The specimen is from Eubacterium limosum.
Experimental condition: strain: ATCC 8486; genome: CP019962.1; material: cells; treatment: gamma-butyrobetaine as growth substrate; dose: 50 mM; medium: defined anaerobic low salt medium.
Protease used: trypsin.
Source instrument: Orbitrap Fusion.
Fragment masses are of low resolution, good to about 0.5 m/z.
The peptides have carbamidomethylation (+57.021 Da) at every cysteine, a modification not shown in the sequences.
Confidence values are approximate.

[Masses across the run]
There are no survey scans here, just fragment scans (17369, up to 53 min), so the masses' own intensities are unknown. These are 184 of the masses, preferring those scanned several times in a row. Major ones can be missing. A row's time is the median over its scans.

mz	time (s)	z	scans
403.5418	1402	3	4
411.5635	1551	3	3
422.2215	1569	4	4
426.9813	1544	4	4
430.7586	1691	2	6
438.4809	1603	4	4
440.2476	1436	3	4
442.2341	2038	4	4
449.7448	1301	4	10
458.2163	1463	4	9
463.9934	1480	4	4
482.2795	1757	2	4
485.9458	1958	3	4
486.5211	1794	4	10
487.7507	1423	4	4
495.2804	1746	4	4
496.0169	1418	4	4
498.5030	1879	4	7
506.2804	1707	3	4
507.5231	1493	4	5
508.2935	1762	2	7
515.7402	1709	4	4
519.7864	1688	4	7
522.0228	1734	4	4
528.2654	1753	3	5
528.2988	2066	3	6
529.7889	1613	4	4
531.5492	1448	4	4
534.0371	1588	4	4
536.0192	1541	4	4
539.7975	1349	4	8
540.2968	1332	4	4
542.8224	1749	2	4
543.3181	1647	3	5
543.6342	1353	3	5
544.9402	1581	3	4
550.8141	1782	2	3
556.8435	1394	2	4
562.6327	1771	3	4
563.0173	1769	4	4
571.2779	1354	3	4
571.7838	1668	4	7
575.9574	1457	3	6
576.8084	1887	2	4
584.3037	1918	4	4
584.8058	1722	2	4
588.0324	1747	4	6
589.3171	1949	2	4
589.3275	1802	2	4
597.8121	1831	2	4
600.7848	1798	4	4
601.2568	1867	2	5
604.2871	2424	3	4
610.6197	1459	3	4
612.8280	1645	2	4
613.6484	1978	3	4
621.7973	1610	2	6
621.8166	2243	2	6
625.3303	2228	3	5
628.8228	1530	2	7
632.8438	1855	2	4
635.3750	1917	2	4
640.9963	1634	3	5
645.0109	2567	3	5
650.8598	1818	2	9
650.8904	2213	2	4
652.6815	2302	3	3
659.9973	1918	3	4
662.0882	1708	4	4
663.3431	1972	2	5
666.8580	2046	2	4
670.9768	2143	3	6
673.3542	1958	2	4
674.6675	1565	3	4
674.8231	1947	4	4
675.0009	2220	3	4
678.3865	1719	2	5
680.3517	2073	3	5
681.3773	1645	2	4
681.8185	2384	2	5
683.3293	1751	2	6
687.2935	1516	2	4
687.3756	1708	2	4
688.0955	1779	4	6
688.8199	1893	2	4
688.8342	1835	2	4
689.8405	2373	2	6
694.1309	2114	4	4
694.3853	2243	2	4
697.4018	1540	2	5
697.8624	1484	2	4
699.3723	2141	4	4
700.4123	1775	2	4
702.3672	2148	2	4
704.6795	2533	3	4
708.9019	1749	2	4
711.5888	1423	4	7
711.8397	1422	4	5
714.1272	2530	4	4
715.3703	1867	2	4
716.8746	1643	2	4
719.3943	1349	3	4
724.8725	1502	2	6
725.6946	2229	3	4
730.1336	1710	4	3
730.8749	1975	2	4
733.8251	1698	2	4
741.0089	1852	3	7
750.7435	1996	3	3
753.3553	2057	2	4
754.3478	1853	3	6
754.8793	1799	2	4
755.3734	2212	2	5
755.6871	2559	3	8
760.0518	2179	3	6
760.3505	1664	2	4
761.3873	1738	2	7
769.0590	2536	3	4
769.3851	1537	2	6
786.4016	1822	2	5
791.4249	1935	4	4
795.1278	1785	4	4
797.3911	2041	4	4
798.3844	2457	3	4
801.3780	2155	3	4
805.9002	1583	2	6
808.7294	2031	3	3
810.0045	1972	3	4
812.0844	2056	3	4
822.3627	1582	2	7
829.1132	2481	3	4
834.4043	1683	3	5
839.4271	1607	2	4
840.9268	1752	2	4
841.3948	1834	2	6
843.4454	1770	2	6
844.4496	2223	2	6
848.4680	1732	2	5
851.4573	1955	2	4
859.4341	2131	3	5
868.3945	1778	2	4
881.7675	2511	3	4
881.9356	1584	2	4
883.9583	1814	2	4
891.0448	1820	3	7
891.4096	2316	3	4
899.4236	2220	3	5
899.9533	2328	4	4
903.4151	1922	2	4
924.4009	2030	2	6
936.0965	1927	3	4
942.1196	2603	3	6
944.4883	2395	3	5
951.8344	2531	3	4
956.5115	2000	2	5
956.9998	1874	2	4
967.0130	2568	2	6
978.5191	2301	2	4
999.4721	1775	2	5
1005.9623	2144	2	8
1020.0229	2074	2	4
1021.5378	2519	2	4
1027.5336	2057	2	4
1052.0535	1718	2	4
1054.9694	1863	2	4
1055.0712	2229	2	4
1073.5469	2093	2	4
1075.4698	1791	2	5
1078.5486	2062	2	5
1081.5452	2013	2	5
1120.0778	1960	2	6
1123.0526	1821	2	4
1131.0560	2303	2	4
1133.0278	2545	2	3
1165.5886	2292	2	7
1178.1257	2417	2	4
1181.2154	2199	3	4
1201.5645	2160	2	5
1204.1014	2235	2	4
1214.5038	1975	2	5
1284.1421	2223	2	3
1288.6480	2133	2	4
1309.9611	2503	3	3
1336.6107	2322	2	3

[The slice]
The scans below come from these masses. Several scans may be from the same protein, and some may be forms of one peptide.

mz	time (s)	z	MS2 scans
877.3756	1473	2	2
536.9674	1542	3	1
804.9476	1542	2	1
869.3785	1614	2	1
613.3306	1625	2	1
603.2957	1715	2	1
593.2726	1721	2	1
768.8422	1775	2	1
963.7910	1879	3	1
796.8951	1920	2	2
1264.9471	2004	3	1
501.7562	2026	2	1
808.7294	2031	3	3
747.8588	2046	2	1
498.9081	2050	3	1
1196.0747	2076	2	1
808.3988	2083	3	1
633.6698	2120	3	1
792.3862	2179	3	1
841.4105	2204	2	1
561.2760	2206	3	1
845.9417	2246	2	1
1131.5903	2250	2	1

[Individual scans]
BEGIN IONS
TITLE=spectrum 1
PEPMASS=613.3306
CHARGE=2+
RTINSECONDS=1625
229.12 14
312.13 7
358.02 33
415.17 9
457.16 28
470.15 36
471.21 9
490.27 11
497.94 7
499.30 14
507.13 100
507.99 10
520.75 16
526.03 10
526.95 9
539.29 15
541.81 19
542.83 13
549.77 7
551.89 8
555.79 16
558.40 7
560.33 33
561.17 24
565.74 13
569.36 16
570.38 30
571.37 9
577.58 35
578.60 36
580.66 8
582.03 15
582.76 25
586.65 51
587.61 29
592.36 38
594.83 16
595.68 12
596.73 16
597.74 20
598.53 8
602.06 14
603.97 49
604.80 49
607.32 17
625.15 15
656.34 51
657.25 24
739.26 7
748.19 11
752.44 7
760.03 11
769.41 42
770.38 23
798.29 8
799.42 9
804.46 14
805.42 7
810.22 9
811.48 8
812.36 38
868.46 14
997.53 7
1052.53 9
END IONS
Fragment ions:
ion	m/z
y2	312.13
y4	470.15
y5	569.36
y6	656.34
y7	769.41
y8	868.46
y9	997.53
y9++	499.30
y10++	555.79
b2	229.12
b3	358.02
b4	457.16
b5	570.38
y7-NH3	752.44
b7-NH3	739.26
p-H2O++	603.97
y4 isotope	471.21
b5 isotope	571.37
y7 isotope	770.38
Ranked matches:
1. DLEVLSVSAHR (0.99)
Source protein: Bacterial toxin RNase RnlA/LsoA DBD domain-containing protein (PTZ04_00430, A0ABT5UIH3)

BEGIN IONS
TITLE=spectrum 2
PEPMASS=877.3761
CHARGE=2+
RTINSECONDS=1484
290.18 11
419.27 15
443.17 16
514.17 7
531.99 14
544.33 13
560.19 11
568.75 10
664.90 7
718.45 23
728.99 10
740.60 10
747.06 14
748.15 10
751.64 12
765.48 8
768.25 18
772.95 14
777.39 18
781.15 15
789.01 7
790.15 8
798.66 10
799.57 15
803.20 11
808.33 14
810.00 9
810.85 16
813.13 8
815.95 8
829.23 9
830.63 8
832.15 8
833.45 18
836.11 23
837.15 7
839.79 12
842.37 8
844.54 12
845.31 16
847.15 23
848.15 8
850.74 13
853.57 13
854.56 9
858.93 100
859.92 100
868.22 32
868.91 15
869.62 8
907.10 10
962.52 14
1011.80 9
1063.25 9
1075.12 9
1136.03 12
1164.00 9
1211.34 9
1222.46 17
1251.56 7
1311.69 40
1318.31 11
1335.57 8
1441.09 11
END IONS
Fragment ions:
ion	m/z
y2	290.18
y3	419.27
y6	718.45
y8	962.52
y11	1311.69
y13++	777.39
b4	443.17
b5	544.33
b11	1222.46
b12	1335.57
y4-H2O	514.17
y7-NH3	830.63
p-H2O++	868.22
Ranked matches:
1. AELETM[Oxidation]TDEGEIEDR (0.99)
Source protein: Phosphoglucomutase (B2M23_05965, A0AAC9W2L6)

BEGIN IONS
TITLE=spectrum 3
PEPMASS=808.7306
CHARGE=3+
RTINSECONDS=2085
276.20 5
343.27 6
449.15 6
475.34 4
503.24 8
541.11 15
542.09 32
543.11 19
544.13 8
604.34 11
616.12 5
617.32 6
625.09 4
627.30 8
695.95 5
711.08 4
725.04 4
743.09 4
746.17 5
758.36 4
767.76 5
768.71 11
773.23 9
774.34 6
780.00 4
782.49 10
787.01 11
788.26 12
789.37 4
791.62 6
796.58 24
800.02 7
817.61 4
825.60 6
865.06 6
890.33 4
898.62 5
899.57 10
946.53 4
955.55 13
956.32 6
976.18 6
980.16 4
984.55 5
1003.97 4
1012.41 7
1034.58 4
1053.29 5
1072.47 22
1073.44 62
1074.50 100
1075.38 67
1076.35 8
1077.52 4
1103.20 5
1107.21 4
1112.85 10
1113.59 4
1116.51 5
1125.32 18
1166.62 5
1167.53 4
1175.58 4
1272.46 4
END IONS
Fragment ions:
ion	m/z
y2	276.20
y4	475.34
y5	604.34
y14++	725.04
y15++	768.71
y16++	825.60
y18++	955.55
b6	627.30
b11	1175.58
b14++	695.95
b16++	796.58
b22++	1125.32
b10 or b21++	1074.50
Ranked matches:
1. AAEEIIFNSVTSGASNDIEQATR at M+1 (0.99)
Source protein: ATP-dependent zinc metalloprotease FtsH (ftsH4, A0A6N3HJQ0)

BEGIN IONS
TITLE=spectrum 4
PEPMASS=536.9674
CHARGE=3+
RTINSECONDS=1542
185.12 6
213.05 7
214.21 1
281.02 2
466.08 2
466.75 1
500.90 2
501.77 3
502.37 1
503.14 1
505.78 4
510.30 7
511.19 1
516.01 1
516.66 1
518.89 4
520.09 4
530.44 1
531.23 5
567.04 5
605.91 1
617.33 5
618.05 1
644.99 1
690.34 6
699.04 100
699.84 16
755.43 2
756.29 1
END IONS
Fragment ions:
ion	m/z
y11++	567.04
y12++	617.33
y13++	699.04
y14++	755.43
b2	213.05
a2	185.12
p-H2O+++	531.23
Ranked matches:
1. VIYTPIHGSGNVPVR (0.90)
Source protein: Phosphoglucomutase (B2M23_05965, A0AAC9W2L6)

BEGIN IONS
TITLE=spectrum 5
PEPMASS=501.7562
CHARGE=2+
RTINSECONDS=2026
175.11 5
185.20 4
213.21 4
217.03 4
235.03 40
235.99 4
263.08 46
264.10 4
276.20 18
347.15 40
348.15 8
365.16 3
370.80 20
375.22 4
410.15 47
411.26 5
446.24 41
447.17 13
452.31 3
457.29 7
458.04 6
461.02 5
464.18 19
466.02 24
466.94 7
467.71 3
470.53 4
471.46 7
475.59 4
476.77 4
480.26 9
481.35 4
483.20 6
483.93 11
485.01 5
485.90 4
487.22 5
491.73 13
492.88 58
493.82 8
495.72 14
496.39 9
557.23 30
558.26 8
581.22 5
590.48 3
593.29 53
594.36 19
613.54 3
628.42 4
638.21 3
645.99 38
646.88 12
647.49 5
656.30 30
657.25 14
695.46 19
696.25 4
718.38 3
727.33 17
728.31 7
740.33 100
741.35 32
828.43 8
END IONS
Fragment ions:
ion	m/z
y1	175.11
y2	276.20
y3	347.15
y4	446.24
y5	593.29
y6	740.33
y6++	370.80
b2	263.08
b3	410.15
b4	557.23
b5	656.30
b6	727.33
b7	828.43
b5-H2O	638.21
a2	235.03
p-H2O++	492.88
b3 isotope	411.26
y4 isotope	447.17
b4 isotope	558.26
y5 isotope	594.36
b5 isotope	657.25
b6 isotope	728.31
y6 isotope	741.35
Ranked matches:
1. DFFFVATR (0.99)
Source protein: Cytoplasmic protein (B2M23_18200, A0AAC9W441)

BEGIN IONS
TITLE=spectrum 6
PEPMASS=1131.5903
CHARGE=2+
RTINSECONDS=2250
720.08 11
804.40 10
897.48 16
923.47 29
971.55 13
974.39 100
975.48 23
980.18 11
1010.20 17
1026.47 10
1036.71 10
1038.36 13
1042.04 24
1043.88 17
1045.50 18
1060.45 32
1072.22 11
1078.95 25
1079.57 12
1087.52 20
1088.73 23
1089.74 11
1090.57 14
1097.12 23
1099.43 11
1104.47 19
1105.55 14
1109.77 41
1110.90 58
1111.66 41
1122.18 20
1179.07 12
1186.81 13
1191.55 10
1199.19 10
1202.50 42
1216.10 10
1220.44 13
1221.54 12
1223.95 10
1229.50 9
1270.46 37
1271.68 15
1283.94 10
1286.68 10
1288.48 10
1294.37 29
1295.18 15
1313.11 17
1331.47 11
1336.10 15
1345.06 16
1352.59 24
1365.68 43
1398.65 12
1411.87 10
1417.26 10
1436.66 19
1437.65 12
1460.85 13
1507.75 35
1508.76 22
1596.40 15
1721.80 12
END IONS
Fragment ions:
ion	m/z
y9	974.39
y10	1087.52
y11	1202.50
y12	1365.68
y13	1436.66
y14	1507.75
y16	1721.80
b9	897.48
b10	1060.45
b12	1288.48
y9 isotope	975.48
y13 isotope	1437.65
y14 isotope	1508.76
Ranked matches:
1. ALENLTIAAYDIPDNMVLASK (0.90)
Source protein: Bacterial toxin RNase RnlA/LsoA DBD domain-containing protein (PTZ04_00430, A0ABT5UIH3)

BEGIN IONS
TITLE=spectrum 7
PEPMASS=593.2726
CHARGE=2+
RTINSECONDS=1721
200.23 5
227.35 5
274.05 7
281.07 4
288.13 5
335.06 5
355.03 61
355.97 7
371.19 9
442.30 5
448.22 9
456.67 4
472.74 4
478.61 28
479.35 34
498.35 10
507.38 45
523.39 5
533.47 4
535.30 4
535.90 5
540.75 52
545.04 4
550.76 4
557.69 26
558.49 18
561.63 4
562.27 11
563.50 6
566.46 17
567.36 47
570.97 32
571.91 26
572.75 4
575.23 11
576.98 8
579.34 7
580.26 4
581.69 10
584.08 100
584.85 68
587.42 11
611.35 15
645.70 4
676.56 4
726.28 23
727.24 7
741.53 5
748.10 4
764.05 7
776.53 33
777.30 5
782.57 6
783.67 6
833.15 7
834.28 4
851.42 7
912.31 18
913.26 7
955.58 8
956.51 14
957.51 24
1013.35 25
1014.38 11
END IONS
Fragment ions:
ion	m/z
y2	335.06
y3	448.22
y4	611.35
y5	726.28
y6	912.31
y6++	456.67
y7	1013.35
y7++	507.38
b3	274.05
b5	575.23
b7	851.42
y7-H2O++	498.35
b4-H2O	442.30
p-H2O++	584.08
y5 isotope	727.24
y6 isotope	913.26
y7 isotope	1014.38
Ranked matches:
1. TATWDYICR (0.99)
Source protein: Bacterial toxin RNase RnlA/LsoA DBD domain-containing protein (PTZ04_00430, A0ABT5UIH3)

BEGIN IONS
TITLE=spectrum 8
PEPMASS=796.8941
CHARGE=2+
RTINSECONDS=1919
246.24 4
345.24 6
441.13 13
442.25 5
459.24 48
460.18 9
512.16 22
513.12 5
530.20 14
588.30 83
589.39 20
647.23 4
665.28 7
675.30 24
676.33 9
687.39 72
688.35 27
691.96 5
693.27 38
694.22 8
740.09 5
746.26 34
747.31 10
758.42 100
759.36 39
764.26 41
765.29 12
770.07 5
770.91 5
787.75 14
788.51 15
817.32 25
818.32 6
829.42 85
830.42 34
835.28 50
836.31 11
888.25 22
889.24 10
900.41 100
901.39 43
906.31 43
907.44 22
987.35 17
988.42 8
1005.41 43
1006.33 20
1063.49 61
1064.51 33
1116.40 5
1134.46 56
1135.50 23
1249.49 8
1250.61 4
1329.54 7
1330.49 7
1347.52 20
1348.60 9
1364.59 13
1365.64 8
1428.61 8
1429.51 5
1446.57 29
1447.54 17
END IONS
Fragment ions:
ion	m/z
y2	246.24
y3	345.24
y4	459.24
y5	588.30
y6	687.39
y7	758.42
y8	829.42
y9	900.41
y10	1063.49
y12	1249.49
y13	1364.59
b5	530.20
b6	693.27
b7	764.26
b8	835.28
b9	906.31
b10	1005.41
b13	1347.52
b14	1446.57
b4-H2O	441.13
b5-H2O	512.16
b6-H2O	675.30
b7-H2O	746.26
b8-H2O	817.32
b9-H2O	888.25
b10-H2O	987.35
b11-H2O	1116.40
b13-H2O	1329.54
b13-NH3	1330.49
b14-H2O	1428.61
a6	665.28
b11 or y11	1134.46
p-H2O++	787.75
y4 isotope	460.18
y5 isotope	589.39
b6-H2O isotope	676.33
y6 isotope	688.35
b6 isotope	694.22
b7-H2O isotope	747.31
y7 isotope	759.36
b7 isotope	765.29
y8 isotope	830.42
b8 isotope	836.31
b9-H2O isotope	889.24
y9 isotope	901.39
b9 isotope	907.44
b10-H2O isotope	988.42
b10 isotope	1006.33
y10 isotope	1064.51
y12 isotope	1250.61
b13 isotope	1348.60
y13 isotope	1365.64
b14 isotope	1447.54
Ranked matches:
1. EVDDAYAAAVENVVK (0.99)
Source protein: Phosphoglucomutase (B2M23_05965, A0AAC9W2L6)

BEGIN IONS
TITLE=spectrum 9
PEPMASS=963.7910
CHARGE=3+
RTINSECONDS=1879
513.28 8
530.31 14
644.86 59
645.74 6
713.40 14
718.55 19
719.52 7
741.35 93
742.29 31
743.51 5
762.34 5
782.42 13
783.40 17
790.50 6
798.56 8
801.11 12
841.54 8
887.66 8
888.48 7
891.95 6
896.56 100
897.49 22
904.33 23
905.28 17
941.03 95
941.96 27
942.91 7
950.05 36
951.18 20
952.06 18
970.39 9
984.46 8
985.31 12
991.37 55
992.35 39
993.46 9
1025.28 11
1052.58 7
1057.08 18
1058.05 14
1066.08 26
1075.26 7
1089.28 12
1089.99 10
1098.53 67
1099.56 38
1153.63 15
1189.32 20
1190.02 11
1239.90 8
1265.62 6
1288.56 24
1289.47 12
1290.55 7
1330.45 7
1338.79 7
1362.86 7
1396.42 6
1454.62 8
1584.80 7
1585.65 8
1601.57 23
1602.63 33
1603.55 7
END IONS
Fragment ions:
ion	m/z
y4	530.31
y6	741.35
y7	904.33
y8	991.37
y11	1288.56
y11++	644.86
y13++	762.34
y14++	790.50
y16++	896.56
y18++	1025.28
y19++	1089.28
y20++	1153.63
y21++	1189.32
y24++	1338.79
b5	513.28
b7	713.40
b9	970.39
b10	1098.53
b14	1454.62
b15	1601.57
b18++	950.05
b18-H2O++	941.03
b19-H2O++	984.46
b20-H2O++	1066.08
y6 isotope	742.29
y7 isotope	905.28
y8 isotope	992.35
b10 isotope	1099.56
y11 isotope	1289.47
Ranked matches:
1. NVTVVAEQEQPDGSFPTVSYPNPEER (0.99)
Source protein: Phosphoglucomutase (B2M23_05965, A0AAC9W2L6)

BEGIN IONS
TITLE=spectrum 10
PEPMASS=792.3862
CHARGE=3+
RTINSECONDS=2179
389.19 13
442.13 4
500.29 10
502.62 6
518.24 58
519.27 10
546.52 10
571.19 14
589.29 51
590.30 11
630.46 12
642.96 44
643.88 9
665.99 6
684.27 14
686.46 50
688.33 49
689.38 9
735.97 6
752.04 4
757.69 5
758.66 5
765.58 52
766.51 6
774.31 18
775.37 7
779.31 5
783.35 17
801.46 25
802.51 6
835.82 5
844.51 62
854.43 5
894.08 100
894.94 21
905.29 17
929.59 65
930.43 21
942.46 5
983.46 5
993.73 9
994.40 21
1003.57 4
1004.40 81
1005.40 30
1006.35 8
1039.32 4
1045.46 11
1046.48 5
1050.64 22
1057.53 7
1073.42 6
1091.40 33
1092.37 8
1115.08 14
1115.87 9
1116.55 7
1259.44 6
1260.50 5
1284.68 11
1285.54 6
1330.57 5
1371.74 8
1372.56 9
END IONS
Fragment ions:
ion	m/z
y3	389.19
y4	518.24
y5	589.29
y6	688.33
y7	801.46
y8	930.43
y9	1045.46
y10	1116.55
y12	1284.68
y12++	642.96
y13	1371.74
y13++	686.46
y14++	735.97
b8	774.31
b9	905.29
b10	1004.40
b11	1091.40
b11++	546.52
b13	1259.44
b13++	630.46
b14	1330.57
b14++	665.99
b17++	844.51
b19++	929.59
b20++	994.40
b21++	1050.64
b22++	1115.08
y4-H2O	500.29
y7-H2O	783.35
b11-H2O	1073.42
b6-H2O or y5-H2O	571.19
y17++ or b18++	894.08
y4 isotope	519.27
y5 isotope	590.30
y6 isotope	689.38
b8 isotope	775.37
y7 isotope	802.51
b10 isotope	1005.40
y9 isotope	1046.48
b11 isotope	1092.37
b13 isotope	1260.50
y12 isotope	1285.54
Ranked matches:
1. VYGPDGGQMVSPAADELVAEIEK (0.99)
Source protein: Phosphoglucomutase (B2M23_05965, A0AAC9W2L6)

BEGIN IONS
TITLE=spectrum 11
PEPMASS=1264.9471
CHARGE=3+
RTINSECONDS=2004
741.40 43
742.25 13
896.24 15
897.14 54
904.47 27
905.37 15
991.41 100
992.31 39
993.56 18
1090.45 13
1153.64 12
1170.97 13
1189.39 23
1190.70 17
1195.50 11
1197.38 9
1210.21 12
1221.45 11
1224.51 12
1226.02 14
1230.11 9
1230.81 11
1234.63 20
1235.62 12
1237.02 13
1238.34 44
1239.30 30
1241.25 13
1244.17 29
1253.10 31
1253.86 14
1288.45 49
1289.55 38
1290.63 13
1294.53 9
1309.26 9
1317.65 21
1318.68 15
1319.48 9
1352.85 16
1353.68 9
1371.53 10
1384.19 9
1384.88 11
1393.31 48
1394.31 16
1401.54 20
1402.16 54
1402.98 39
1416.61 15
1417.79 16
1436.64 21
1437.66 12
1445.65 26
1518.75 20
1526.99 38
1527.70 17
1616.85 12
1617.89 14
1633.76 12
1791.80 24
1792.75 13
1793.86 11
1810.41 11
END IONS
Against scan 9, the neutral mass is about 903.47 Da heavier. Shared peaks include scan 9's y6, y8 and y20++. Shifted by that mass, divided by the ion's charge: that scan's b7 to 1616.85 (b15 here), b18++ to 1402.16 (b26++ here).
Fragment ions:
ion	m/z
y6	741.40
y8	991.41
y9	1090.45
y16	1791.80
y20++	1153.64
y22++	1238.34
b12	1317.65
b15	1616.85
b23++	1253.10
b26++	1402.16
b28++	1526.99
b23-H2O++	1244.17
b8 or y7	904.47
y11 or y23++	1288.45
y26++ or b27++	1445.65
y6 isotope	742.25
y8 isotope	992.31
b12 isotope	1318.68
b15 isotope	1617.89
y16 isotope	1792.75
Ranked matches:
1. VLDDLGYKNVTVVAEQEQPDGSFPTVSYPNPEER (0.90)
Source protein: Phosphoglucomutase (B2M23_05965, A0AAC9W2L6)

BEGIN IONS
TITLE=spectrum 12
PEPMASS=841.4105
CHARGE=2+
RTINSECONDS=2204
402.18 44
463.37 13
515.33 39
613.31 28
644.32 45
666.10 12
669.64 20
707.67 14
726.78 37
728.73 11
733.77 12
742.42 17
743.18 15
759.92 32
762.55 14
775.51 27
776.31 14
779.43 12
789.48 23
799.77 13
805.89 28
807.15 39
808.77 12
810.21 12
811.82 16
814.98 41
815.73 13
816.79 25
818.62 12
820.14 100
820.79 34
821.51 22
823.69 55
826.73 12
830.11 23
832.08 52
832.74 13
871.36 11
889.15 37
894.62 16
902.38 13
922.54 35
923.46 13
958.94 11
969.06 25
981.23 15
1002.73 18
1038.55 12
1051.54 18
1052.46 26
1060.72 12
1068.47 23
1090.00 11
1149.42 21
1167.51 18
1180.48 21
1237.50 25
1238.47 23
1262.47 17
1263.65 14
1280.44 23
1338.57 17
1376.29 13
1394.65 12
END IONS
Fragment ions:
ion	m/z
y3	402.18
y4	515.33
y5	644.32
y6	775.51
y7	922.54
y8	1051.54
y9	1180.48
y10	1237.50
y11	1338.57
y12++	726.78
b9	1038.55
b10	1167.51
b11	1280.44
b6-H2O	613.31
b10-H2O	1149.42
b11-H2O	1262.47
p-H2O++	832.08
y7 isotope	923.46
y10 isotope	1238.47
b11-H2O isotope	1263.65
Ranked matches:
1. ETITGEEFMEILNR (0.99)
Source protein: ATP-dependent zinc metalloprotease FtsH (ftsH4, A0A6N3HJQ0)

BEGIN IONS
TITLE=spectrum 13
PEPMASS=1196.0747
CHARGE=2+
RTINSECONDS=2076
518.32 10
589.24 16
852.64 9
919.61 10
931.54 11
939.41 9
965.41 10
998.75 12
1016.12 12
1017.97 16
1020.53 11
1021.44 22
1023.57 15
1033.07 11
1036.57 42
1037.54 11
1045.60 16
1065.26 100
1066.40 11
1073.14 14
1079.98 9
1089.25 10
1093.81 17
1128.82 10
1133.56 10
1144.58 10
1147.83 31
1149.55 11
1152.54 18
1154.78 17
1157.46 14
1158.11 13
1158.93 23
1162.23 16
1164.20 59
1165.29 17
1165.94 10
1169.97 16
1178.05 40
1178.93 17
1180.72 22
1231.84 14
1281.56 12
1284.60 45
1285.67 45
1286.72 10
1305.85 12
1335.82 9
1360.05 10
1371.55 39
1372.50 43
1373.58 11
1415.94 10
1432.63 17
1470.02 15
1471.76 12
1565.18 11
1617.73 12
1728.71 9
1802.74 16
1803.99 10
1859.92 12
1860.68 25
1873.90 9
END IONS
Against scan 10, this peptide measures about 16.00 Da heavier. Recurring here: that scan's y4, y9, y12 and y13. Moved by the same mass: scan 10's b10 to 1020.53.
Fragment ions:
ion	m/z
y4	518.32
y9	1045.60
y12	1284.60
y13	1371.55
y15	1617.73
y18	1859.92
y20++	1036.57
y21++	1065.26
b10	1020.53
b19	1873.90
b6 or y5	589.24
b18 or y17	1802.74
y12 isotope	1285.67
Ranked matches:
1. VYGPDGGQM[Oxidation]VSPAADELVAEIEK (0.90)
Source protein: Phosphoglucomutase (B2M23_05965, A0AAC9W2L6)

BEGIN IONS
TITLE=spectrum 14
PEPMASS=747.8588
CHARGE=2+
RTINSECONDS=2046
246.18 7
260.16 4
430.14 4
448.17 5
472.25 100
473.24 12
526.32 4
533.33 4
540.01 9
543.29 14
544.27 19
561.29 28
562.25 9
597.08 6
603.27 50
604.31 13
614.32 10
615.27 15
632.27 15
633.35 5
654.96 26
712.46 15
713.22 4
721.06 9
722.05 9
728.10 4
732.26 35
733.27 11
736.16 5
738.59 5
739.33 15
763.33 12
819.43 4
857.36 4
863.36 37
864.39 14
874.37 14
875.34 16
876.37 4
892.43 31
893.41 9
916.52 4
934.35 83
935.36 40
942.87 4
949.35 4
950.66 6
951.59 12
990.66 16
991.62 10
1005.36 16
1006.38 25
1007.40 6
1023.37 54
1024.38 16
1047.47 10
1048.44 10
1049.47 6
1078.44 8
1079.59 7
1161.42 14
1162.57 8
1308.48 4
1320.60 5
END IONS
Fragment ions:
ion	m/z
y2	246.18
y4	472.25
y5	603.27
y6	732.26
y7	863.36
y8	934.35
y9	1047.47
y10	1161.42
y11	1308.48
y11++	654.96
b4	448.17
b5	561.29
b6	632.27
b7	763.33
b8	892.43
b9	1023.37
b12	1320.60
b4-H2O	430.14
b5-H2O	543.29
b5-NH3	544.27
b6-H2O	614.32
b6-NH3	615.27
b8-H2O	874.37
b8-NH3	875.34
b9-H2O	1005.36
b9-NH3	1006.38
a5	533.33
y4 isotope	473.24
b5 isotope	562.25
y5 isotope	604.31
b6 isotope	633.35
y6 isotope	733.27
y7 isotope	864.39
b8-NH3 isotope	876.37
b8 isotope	893.41
y8 isotope	935.36
b9-NH3 isotope	1007.40
b9 isotope	1024.38
y10 isotope	1162.57
Ranked matches:
1. SVFNIAMEMPEAR (0.99)
Source protein: Phosphoglucomutase (B2M23_05965, A0AAC9W2L6)

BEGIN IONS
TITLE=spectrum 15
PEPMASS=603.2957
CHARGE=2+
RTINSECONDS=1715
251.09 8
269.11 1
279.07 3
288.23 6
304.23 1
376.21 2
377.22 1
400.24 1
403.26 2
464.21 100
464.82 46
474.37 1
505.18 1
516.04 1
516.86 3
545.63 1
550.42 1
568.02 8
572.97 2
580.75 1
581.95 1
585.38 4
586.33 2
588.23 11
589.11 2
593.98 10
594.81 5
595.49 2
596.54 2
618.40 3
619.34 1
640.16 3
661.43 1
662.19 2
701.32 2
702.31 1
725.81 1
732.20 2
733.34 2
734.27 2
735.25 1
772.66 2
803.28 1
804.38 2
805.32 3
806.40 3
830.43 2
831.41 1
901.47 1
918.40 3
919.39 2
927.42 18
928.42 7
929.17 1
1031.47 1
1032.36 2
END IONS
Fragment ions:
ion	m/z
y2	288.23
y5	588.23
y6	701.32
y8	927.42
y8++	464.21
b2	279.07
b5	618.40
b8	918.40
a2	251.09
p-H2O++	593.98
y5 isotope	589.11
b5 isotope	619.34
y6 isotope	702.31
y8 isotope	928.42
Ranked matches:
1. DYPELNADLR (0.99)
Source protein: Phosphoglucomutase (B2M23_05965, A0AAC9W2L6)

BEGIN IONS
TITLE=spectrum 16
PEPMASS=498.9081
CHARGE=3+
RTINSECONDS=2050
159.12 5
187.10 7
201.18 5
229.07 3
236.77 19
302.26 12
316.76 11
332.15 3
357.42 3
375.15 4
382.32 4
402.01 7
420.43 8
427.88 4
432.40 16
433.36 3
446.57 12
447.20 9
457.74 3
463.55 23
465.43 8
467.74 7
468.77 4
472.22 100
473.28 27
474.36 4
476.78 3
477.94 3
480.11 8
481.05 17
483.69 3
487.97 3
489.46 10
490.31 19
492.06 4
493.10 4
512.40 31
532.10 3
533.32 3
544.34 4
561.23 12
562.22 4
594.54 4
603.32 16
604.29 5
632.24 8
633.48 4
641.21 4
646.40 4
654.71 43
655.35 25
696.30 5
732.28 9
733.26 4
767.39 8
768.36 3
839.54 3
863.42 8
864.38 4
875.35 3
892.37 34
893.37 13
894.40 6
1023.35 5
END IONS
Same neutral mass as scan 14, in a different charge state and at about the same time. Recurring here: that scan's b6, b8, b9, y4, y5, y6, y7 and y11++.
Fragment ions:
ion	m/z
y3	375.15
y4	472.22
y4++	236.77
y5	603.32
y5++	302.26
y6	732.28
y7	863.42
y7++	432.40
y8++	467.74
y11++	654.71
b2	187.10
b5	561.23
b6	632.24
b6++	316.76
b7++	382.32
b8	892.37
b8++	446.57
b9	1023.35
b9++	512.40
y2-NH3	229.07
b8-NH3	875.35
a2	159.12
y4 isotope	473.28
b5 isotope	562.22
y5 isotope	604.29
y6 isotope	733.26
y7 isotope	864.38
b8 isotope	893.37
Ranked matches:
1. SVFNIAMEMPEAR (0.99)
Source protein: Phosphoglucomutase (B2M23_05965, A0AAC9W2L6)

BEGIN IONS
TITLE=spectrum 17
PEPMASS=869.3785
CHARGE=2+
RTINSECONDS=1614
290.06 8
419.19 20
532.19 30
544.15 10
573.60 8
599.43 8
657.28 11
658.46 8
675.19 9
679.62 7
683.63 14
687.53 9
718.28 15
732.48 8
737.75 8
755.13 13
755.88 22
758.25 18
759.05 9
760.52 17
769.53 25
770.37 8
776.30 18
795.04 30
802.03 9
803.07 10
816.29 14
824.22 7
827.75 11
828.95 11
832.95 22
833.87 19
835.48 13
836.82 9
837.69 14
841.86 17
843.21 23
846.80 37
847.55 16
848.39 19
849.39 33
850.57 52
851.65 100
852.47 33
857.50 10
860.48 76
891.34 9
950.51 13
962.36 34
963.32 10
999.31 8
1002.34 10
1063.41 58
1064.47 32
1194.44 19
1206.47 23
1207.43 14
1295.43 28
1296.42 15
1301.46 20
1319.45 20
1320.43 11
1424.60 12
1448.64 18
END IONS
Against scan 2, the neutral mass is about 16.00 Da lighter. Shared peaks include that scan's b5, y2, y3, y6 and y8. Shifted by that mass, divided by the ion's charge: scan 2's b11 to 1206.47, b12 to 1319.45, y11 to 1295.43, y13++ to 769.53.
Fragment ions:
ion	m/z
y2	290.06
y3	419.19
y4	532.19
y6	718.28
y8	962.36
y9	1063.41
y10	1194.44
y11	1295.43
y12	1424.60
y13++	769.53
b5	544.15
b6	675.19
b7	776.30
b8	891.34
b11	1206.47
b12	1319.45
b13	1448.64
b6-H2O	657.28
b7-H2O	758.25
b9-H2O	1002.34
b12-H2O	1301.46
p-H2O++	860.48
y8 isotope	963.32
y9 isotope	1064.47
b11 isotope	1207.43
y11 isotope	1296.42
b12 isotope	1320.43
Ranked matches:
1. AELETMTDEGEIEDR (0.99)
Source protein: Phosphoglucomutase (B2M23_05965, A0AAC9W2L6)

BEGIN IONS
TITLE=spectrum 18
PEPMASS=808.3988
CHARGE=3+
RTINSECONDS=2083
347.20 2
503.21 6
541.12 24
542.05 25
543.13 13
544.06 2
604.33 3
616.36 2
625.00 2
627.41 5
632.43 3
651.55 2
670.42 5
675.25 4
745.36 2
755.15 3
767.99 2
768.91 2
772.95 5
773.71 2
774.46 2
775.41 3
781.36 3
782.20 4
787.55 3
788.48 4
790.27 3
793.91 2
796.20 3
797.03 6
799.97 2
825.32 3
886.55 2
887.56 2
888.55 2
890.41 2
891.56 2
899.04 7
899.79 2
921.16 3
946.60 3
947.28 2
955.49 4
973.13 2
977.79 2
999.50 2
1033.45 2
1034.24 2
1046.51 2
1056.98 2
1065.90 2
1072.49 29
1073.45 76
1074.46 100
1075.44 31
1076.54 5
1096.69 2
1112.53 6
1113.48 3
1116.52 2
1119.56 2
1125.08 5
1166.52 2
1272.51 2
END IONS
Fragment ions:
ion	m/z
y5	604.33
y9	1033.45
y17++	899.04
y18++	955.49
b6	627.41
b22++	1125.08
b10 or b21++	1074.46
Ranked matches:
1. AAEEIIFNSVTSGASNDIEQATR (0.99)
Source protein: ATP-dependent zinc metalloprotease FtsH (ftsH4, A0A6N3HJQ0)

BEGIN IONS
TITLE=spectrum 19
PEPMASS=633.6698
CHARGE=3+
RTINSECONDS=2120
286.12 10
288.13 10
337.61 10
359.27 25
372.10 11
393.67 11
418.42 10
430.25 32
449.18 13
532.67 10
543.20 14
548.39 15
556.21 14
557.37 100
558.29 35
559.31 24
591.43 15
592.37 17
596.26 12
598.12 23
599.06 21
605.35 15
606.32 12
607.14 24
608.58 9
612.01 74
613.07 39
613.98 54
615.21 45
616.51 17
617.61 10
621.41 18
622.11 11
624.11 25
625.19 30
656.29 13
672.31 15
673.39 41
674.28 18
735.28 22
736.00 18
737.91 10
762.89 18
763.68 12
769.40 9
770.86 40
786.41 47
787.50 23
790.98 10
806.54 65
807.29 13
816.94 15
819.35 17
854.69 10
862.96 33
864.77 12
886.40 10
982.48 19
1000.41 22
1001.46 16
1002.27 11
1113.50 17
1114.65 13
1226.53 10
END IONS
Fragment ions:
ion	m/z
y2	288.13
y3	359.27
y4	430.25
y6	673.39
y7	786.41
y7++	393.67
b5	372.10
b11	886.40
b12	1000.41
b13	1113.50
b13++	557.37
b14	1226.53
b14++	613.98
b16++	735.28
b17++	770.86
b18++	806.54
b19++	862.96
y6-NH3	656.29
y7-NH3	769.40
b12-H2O	982.48
b13-H2O++	548.39
y6 isotope	674.28
y7 isotope	787.50
b12 isotope	1001.46
b13 isotope	1114.65
Ranked matches:
1. ATAGASGADLANIINEAALR (0.99)
Source protein: ATP-dependent zinc metalloprotease FtsH (ftsH4, A0A6N3HJQ0)

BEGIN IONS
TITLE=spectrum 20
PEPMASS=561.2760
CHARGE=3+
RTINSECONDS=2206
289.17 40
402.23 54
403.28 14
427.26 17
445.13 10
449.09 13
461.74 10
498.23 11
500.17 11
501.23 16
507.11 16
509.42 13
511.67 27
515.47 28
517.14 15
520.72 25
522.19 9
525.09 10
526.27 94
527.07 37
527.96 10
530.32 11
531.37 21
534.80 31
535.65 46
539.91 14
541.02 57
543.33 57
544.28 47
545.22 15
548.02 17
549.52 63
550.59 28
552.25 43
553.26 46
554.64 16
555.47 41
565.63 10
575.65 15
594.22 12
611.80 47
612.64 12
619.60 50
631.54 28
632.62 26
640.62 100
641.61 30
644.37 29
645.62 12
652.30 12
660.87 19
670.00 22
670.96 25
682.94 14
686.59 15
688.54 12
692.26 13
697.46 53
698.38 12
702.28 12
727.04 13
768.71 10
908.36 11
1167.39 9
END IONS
The same neutral mass as scan 12, at another charge and at about the same time. Recurring here: scan 12's y3, y4 and y5.
Fragment ions:
ion	m/z
y2	289.17
y3	402.23
y4	515.47
y5	644.37
y7++	461.74
y8++	526.27
y10++	619.60
y11++	670.00
b11++	640.62
b12++	697.46
b4-H2O	427.26
b12-H2O++	688.54
b4 or b8-H2O++	445.13
p-H2O+++	555.47
y3 isotope	403.28
Ranked matches:
1. ETITGEEFMEILNR (0.99)
Source protein: ATP-dependent zinc metalloprotease FtsH (ftsH4, A0A6N3HJQ0)

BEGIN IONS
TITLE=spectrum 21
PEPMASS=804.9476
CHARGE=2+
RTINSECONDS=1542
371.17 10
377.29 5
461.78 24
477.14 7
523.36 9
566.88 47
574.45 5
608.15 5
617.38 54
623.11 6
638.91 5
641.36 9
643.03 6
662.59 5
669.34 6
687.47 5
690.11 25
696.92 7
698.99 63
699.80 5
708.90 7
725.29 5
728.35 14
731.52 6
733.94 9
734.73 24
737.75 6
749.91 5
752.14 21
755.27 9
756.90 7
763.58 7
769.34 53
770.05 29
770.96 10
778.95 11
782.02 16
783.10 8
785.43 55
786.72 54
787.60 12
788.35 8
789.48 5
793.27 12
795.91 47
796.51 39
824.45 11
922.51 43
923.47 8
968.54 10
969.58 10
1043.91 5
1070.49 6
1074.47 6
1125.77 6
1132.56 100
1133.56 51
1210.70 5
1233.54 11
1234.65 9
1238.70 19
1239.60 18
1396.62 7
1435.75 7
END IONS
The same neutral mass as scan 4, at another charge and at about the same time. Shared peaks include scan 4's y11++, y12++, y13++ and y14++.
Fragment ions:
ion	m/z
y3	371.17
y6	641.36
y7	728.35
y8	785.43
y9	922.51
y9++	461.78
y11	1132.56
y11++	566.88
y12	1233.54
y12++	617.38
y13	1396.62
y13++	698.99
y14++	755.27
b4	477.14
b5	574.45
b6	687.47
b7	824.45
b9	968.54
b12	1238.70
b6-H2O	669.34
a12	1210.70
p-H2O++	795.91
y9 isotope	923.47
y11 isotope	1133.56
y12 isotope	1234.65
b12 isotope	1239.60
Ranked matches:
1. VIYTPIHGSGNVPVR (0.99)
Source protein: Phosphoglucomutase (B2M23_05965, A0AAC9W2L6)

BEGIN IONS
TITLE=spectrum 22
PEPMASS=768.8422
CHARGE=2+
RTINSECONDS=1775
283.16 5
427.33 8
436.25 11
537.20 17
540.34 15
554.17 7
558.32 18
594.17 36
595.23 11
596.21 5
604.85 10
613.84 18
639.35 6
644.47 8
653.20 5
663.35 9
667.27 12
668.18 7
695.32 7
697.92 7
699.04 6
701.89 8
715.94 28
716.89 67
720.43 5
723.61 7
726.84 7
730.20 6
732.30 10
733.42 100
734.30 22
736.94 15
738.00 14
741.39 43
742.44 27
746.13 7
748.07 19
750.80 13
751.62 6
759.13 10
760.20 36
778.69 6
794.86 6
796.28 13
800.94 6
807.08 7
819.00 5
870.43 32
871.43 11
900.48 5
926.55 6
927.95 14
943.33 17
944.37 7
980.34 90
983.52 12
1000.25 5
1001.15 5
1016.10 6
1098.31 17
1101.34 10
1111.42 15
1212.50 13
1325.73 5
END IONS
Fragment ions:
ion	m/z
y4	436.25
y6	594.17
y7	741.39
y8	870.43
y9	983.52
y10	1098.31
y11++	613.84
y12++	695.32
b4	554.17
b5	667.27
b6	796.28
b7	943.33
b8	1000.25
b9	1101.34
y11-H2O++	604.85
a2	283.16
a5	639.35
y5 or b4-NH3	537.20
p-H2O++	760.20
y6 isotope	595.23
b5 isotope	668.18
y7 isotope	742.44
y8 isotope	871.43
b7 isotope	944.37
Ranked matches:
1. FYQDLEFGTGGM[Oxidation]R (0.99)
Source protein: Phosphoglucomutase (B2M23_05965, A0AAC9W2L6)

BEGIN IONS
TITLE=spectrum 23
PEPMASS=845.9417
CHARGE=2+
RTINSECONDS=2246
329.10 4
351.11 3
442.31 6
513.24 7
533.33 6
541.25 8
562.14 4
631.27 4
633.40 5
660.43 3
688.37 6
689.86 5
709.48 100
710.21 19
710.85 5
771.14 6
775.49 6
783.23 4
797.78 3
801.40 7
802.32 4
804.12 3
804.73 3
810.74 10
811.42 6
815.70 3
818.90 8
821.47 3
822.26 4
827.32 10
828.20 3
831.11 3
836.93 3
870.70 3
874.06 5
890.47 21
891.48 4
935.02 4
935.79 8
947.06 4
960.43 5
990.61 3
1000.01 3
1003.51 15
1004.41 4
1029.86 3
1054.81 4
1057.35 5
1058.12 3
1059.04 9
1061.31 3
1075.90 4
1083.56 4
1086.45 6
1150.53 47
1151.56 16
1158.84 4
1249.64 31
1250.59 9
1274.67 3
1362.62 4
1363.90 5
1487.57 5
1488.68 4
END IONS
Fragment ions:
ion	m/z
y5	533.33
y7	775.49
y8	890.47
y9	1003.51
y10	1150.53
y11	1249.64
y14++	810.74
b3	329.10
b4	442.31
b5	541.25
b6	688.37
b7	801.40
a5	513.24
a6	660.43
p-H2O++	836.93
b7 isotope	802.32
y8 isotope	891.48
y9 isotope	1004.41
y10 isotope	1151.56
y11 isotope	1250.59
Ranked matches:
1. APCIVFIDEIDTIGK (0.99)
Source protein: ATP-dependent zinc metalloprotease FtsH (ftsH4, A0A6N3HJQ0)

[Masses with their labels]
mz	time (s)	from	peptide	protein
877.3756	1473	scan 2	AELETM[Oxidation]TDEGEIEDR	Phosphoglucomutase (A0AAC9W2L6)
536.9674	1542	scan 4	VIYTPIHGSGNVPVR	Phosphoglucomutase (A0AAC9W2L6)
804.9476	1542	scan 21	VIYTPIHGSGNVPVR	Phosphoglucomutase (A0AAC9W2L6)
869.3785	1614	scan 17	AELETMTDEGEIEDR	Phosphoglucomutase (A0AAC9W2L6)
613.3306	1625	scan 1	DLEVLSVSAHR	Bacterial toxin RNase RnlA/LsoA DBD domain-containing protein (A0ABT5UIH3)
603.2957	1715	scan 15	DYPELNADLR	Phosphoglucomutase (A0AAC9W2L6)
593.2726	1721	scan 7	TATWDYICR	Bacterial toxin RNase RnlA/LsoA DBD domain-containing protein (A0ABT5UIH3)
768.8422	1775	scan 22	FYQDLEFGTGGM[Oxidation]R	Phosphoglucomutase (A0AAC9W2L6)
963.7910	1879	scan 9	NVTVVAEQEQPDGSFPTVSYPNPEER	Phosphoglucomutase (A0AAC9W2L6)
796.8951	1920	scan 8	EVDDAYAAAVENVVK	Phosphoglucomutase (A0AAC9W2L6)
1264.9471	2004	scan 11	VLDDLGYKNVTVVAEQEQPDGSFPTVSYPNPEER	Phosphoglucomutase (A0AAC9W2L6)
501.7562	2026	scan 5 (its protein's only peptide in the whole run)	DFFFVATR	Cytoplasmic protein (A0AAC9W441) (rests on one peptide)
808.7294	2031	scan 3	AAEEIIFNSVTSGASNDIEQATR at M+1	ftsH4
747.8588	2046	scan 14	SVFNIAMEMPEAR	Phosphoglucomutase (A0AAC9W2L6)
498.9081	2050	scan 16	SVFNIAMEMPEAR	Phosphoglucomutase (A0AAC9W2L6)
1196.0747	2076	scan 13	VYGPDGGQM[Oxidation]VSPAADELVAEIEK	Phosphoglucomutase (A0AAC9W2L6)
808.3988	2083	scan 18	AAEEIIFNSVTSGASNDIEQATR	ftsH4
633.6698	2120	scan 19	ATAGASGADLANIINEAALR	ftsH4
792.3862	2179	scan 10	VYGPDGGQMVSPAADELVAEIEK	Phosphoglucomutase (A0AAC9W2L6)
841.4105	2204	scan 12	ETITGEEFMEILNR	ftsH4
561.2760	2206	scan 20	ETITGEEFMEILNR	ftsH4
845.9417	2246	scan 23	APCIVFIDEIDTIGK	ftsH4
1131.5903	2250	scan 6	ALENLTIAAYDIPDNMVLASK	Bacterial toxin RNase RnlA/LsoA DBD domain-containing protein (A0ABT5UIH3)

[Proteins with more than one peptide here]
- Scans 1, 6 and 7: 3 peptides of Bacterial toxin RNase RnlA/LsoA DBD domain-containing protein (PTZ04_00430, A0ABT5UIH3). These scans cover residues 10-30, 55-65 and 299-307 of its 537 residues.
- Scans 2, 4, 8, 9, 10, 11, 13, 14, 15, 16, 17, 21 and 22: 9 peptides of Phosphoglucomutase (B2M23_05965, A0AAC9W2L6). These scans cover residues 12-49, 156-178, 205-219, 228-242 and 244-290 of its 567 residues.
- Scans 3, 12, 18, 19, 20 and 23: 4 peptides of ATP-dependent zinc metalloprotease FtsH (ftsH4, A0A6N3HJQ0). These scans cover residues 264-278, 372-391, 495-517 and 598-611 of its 611 residues.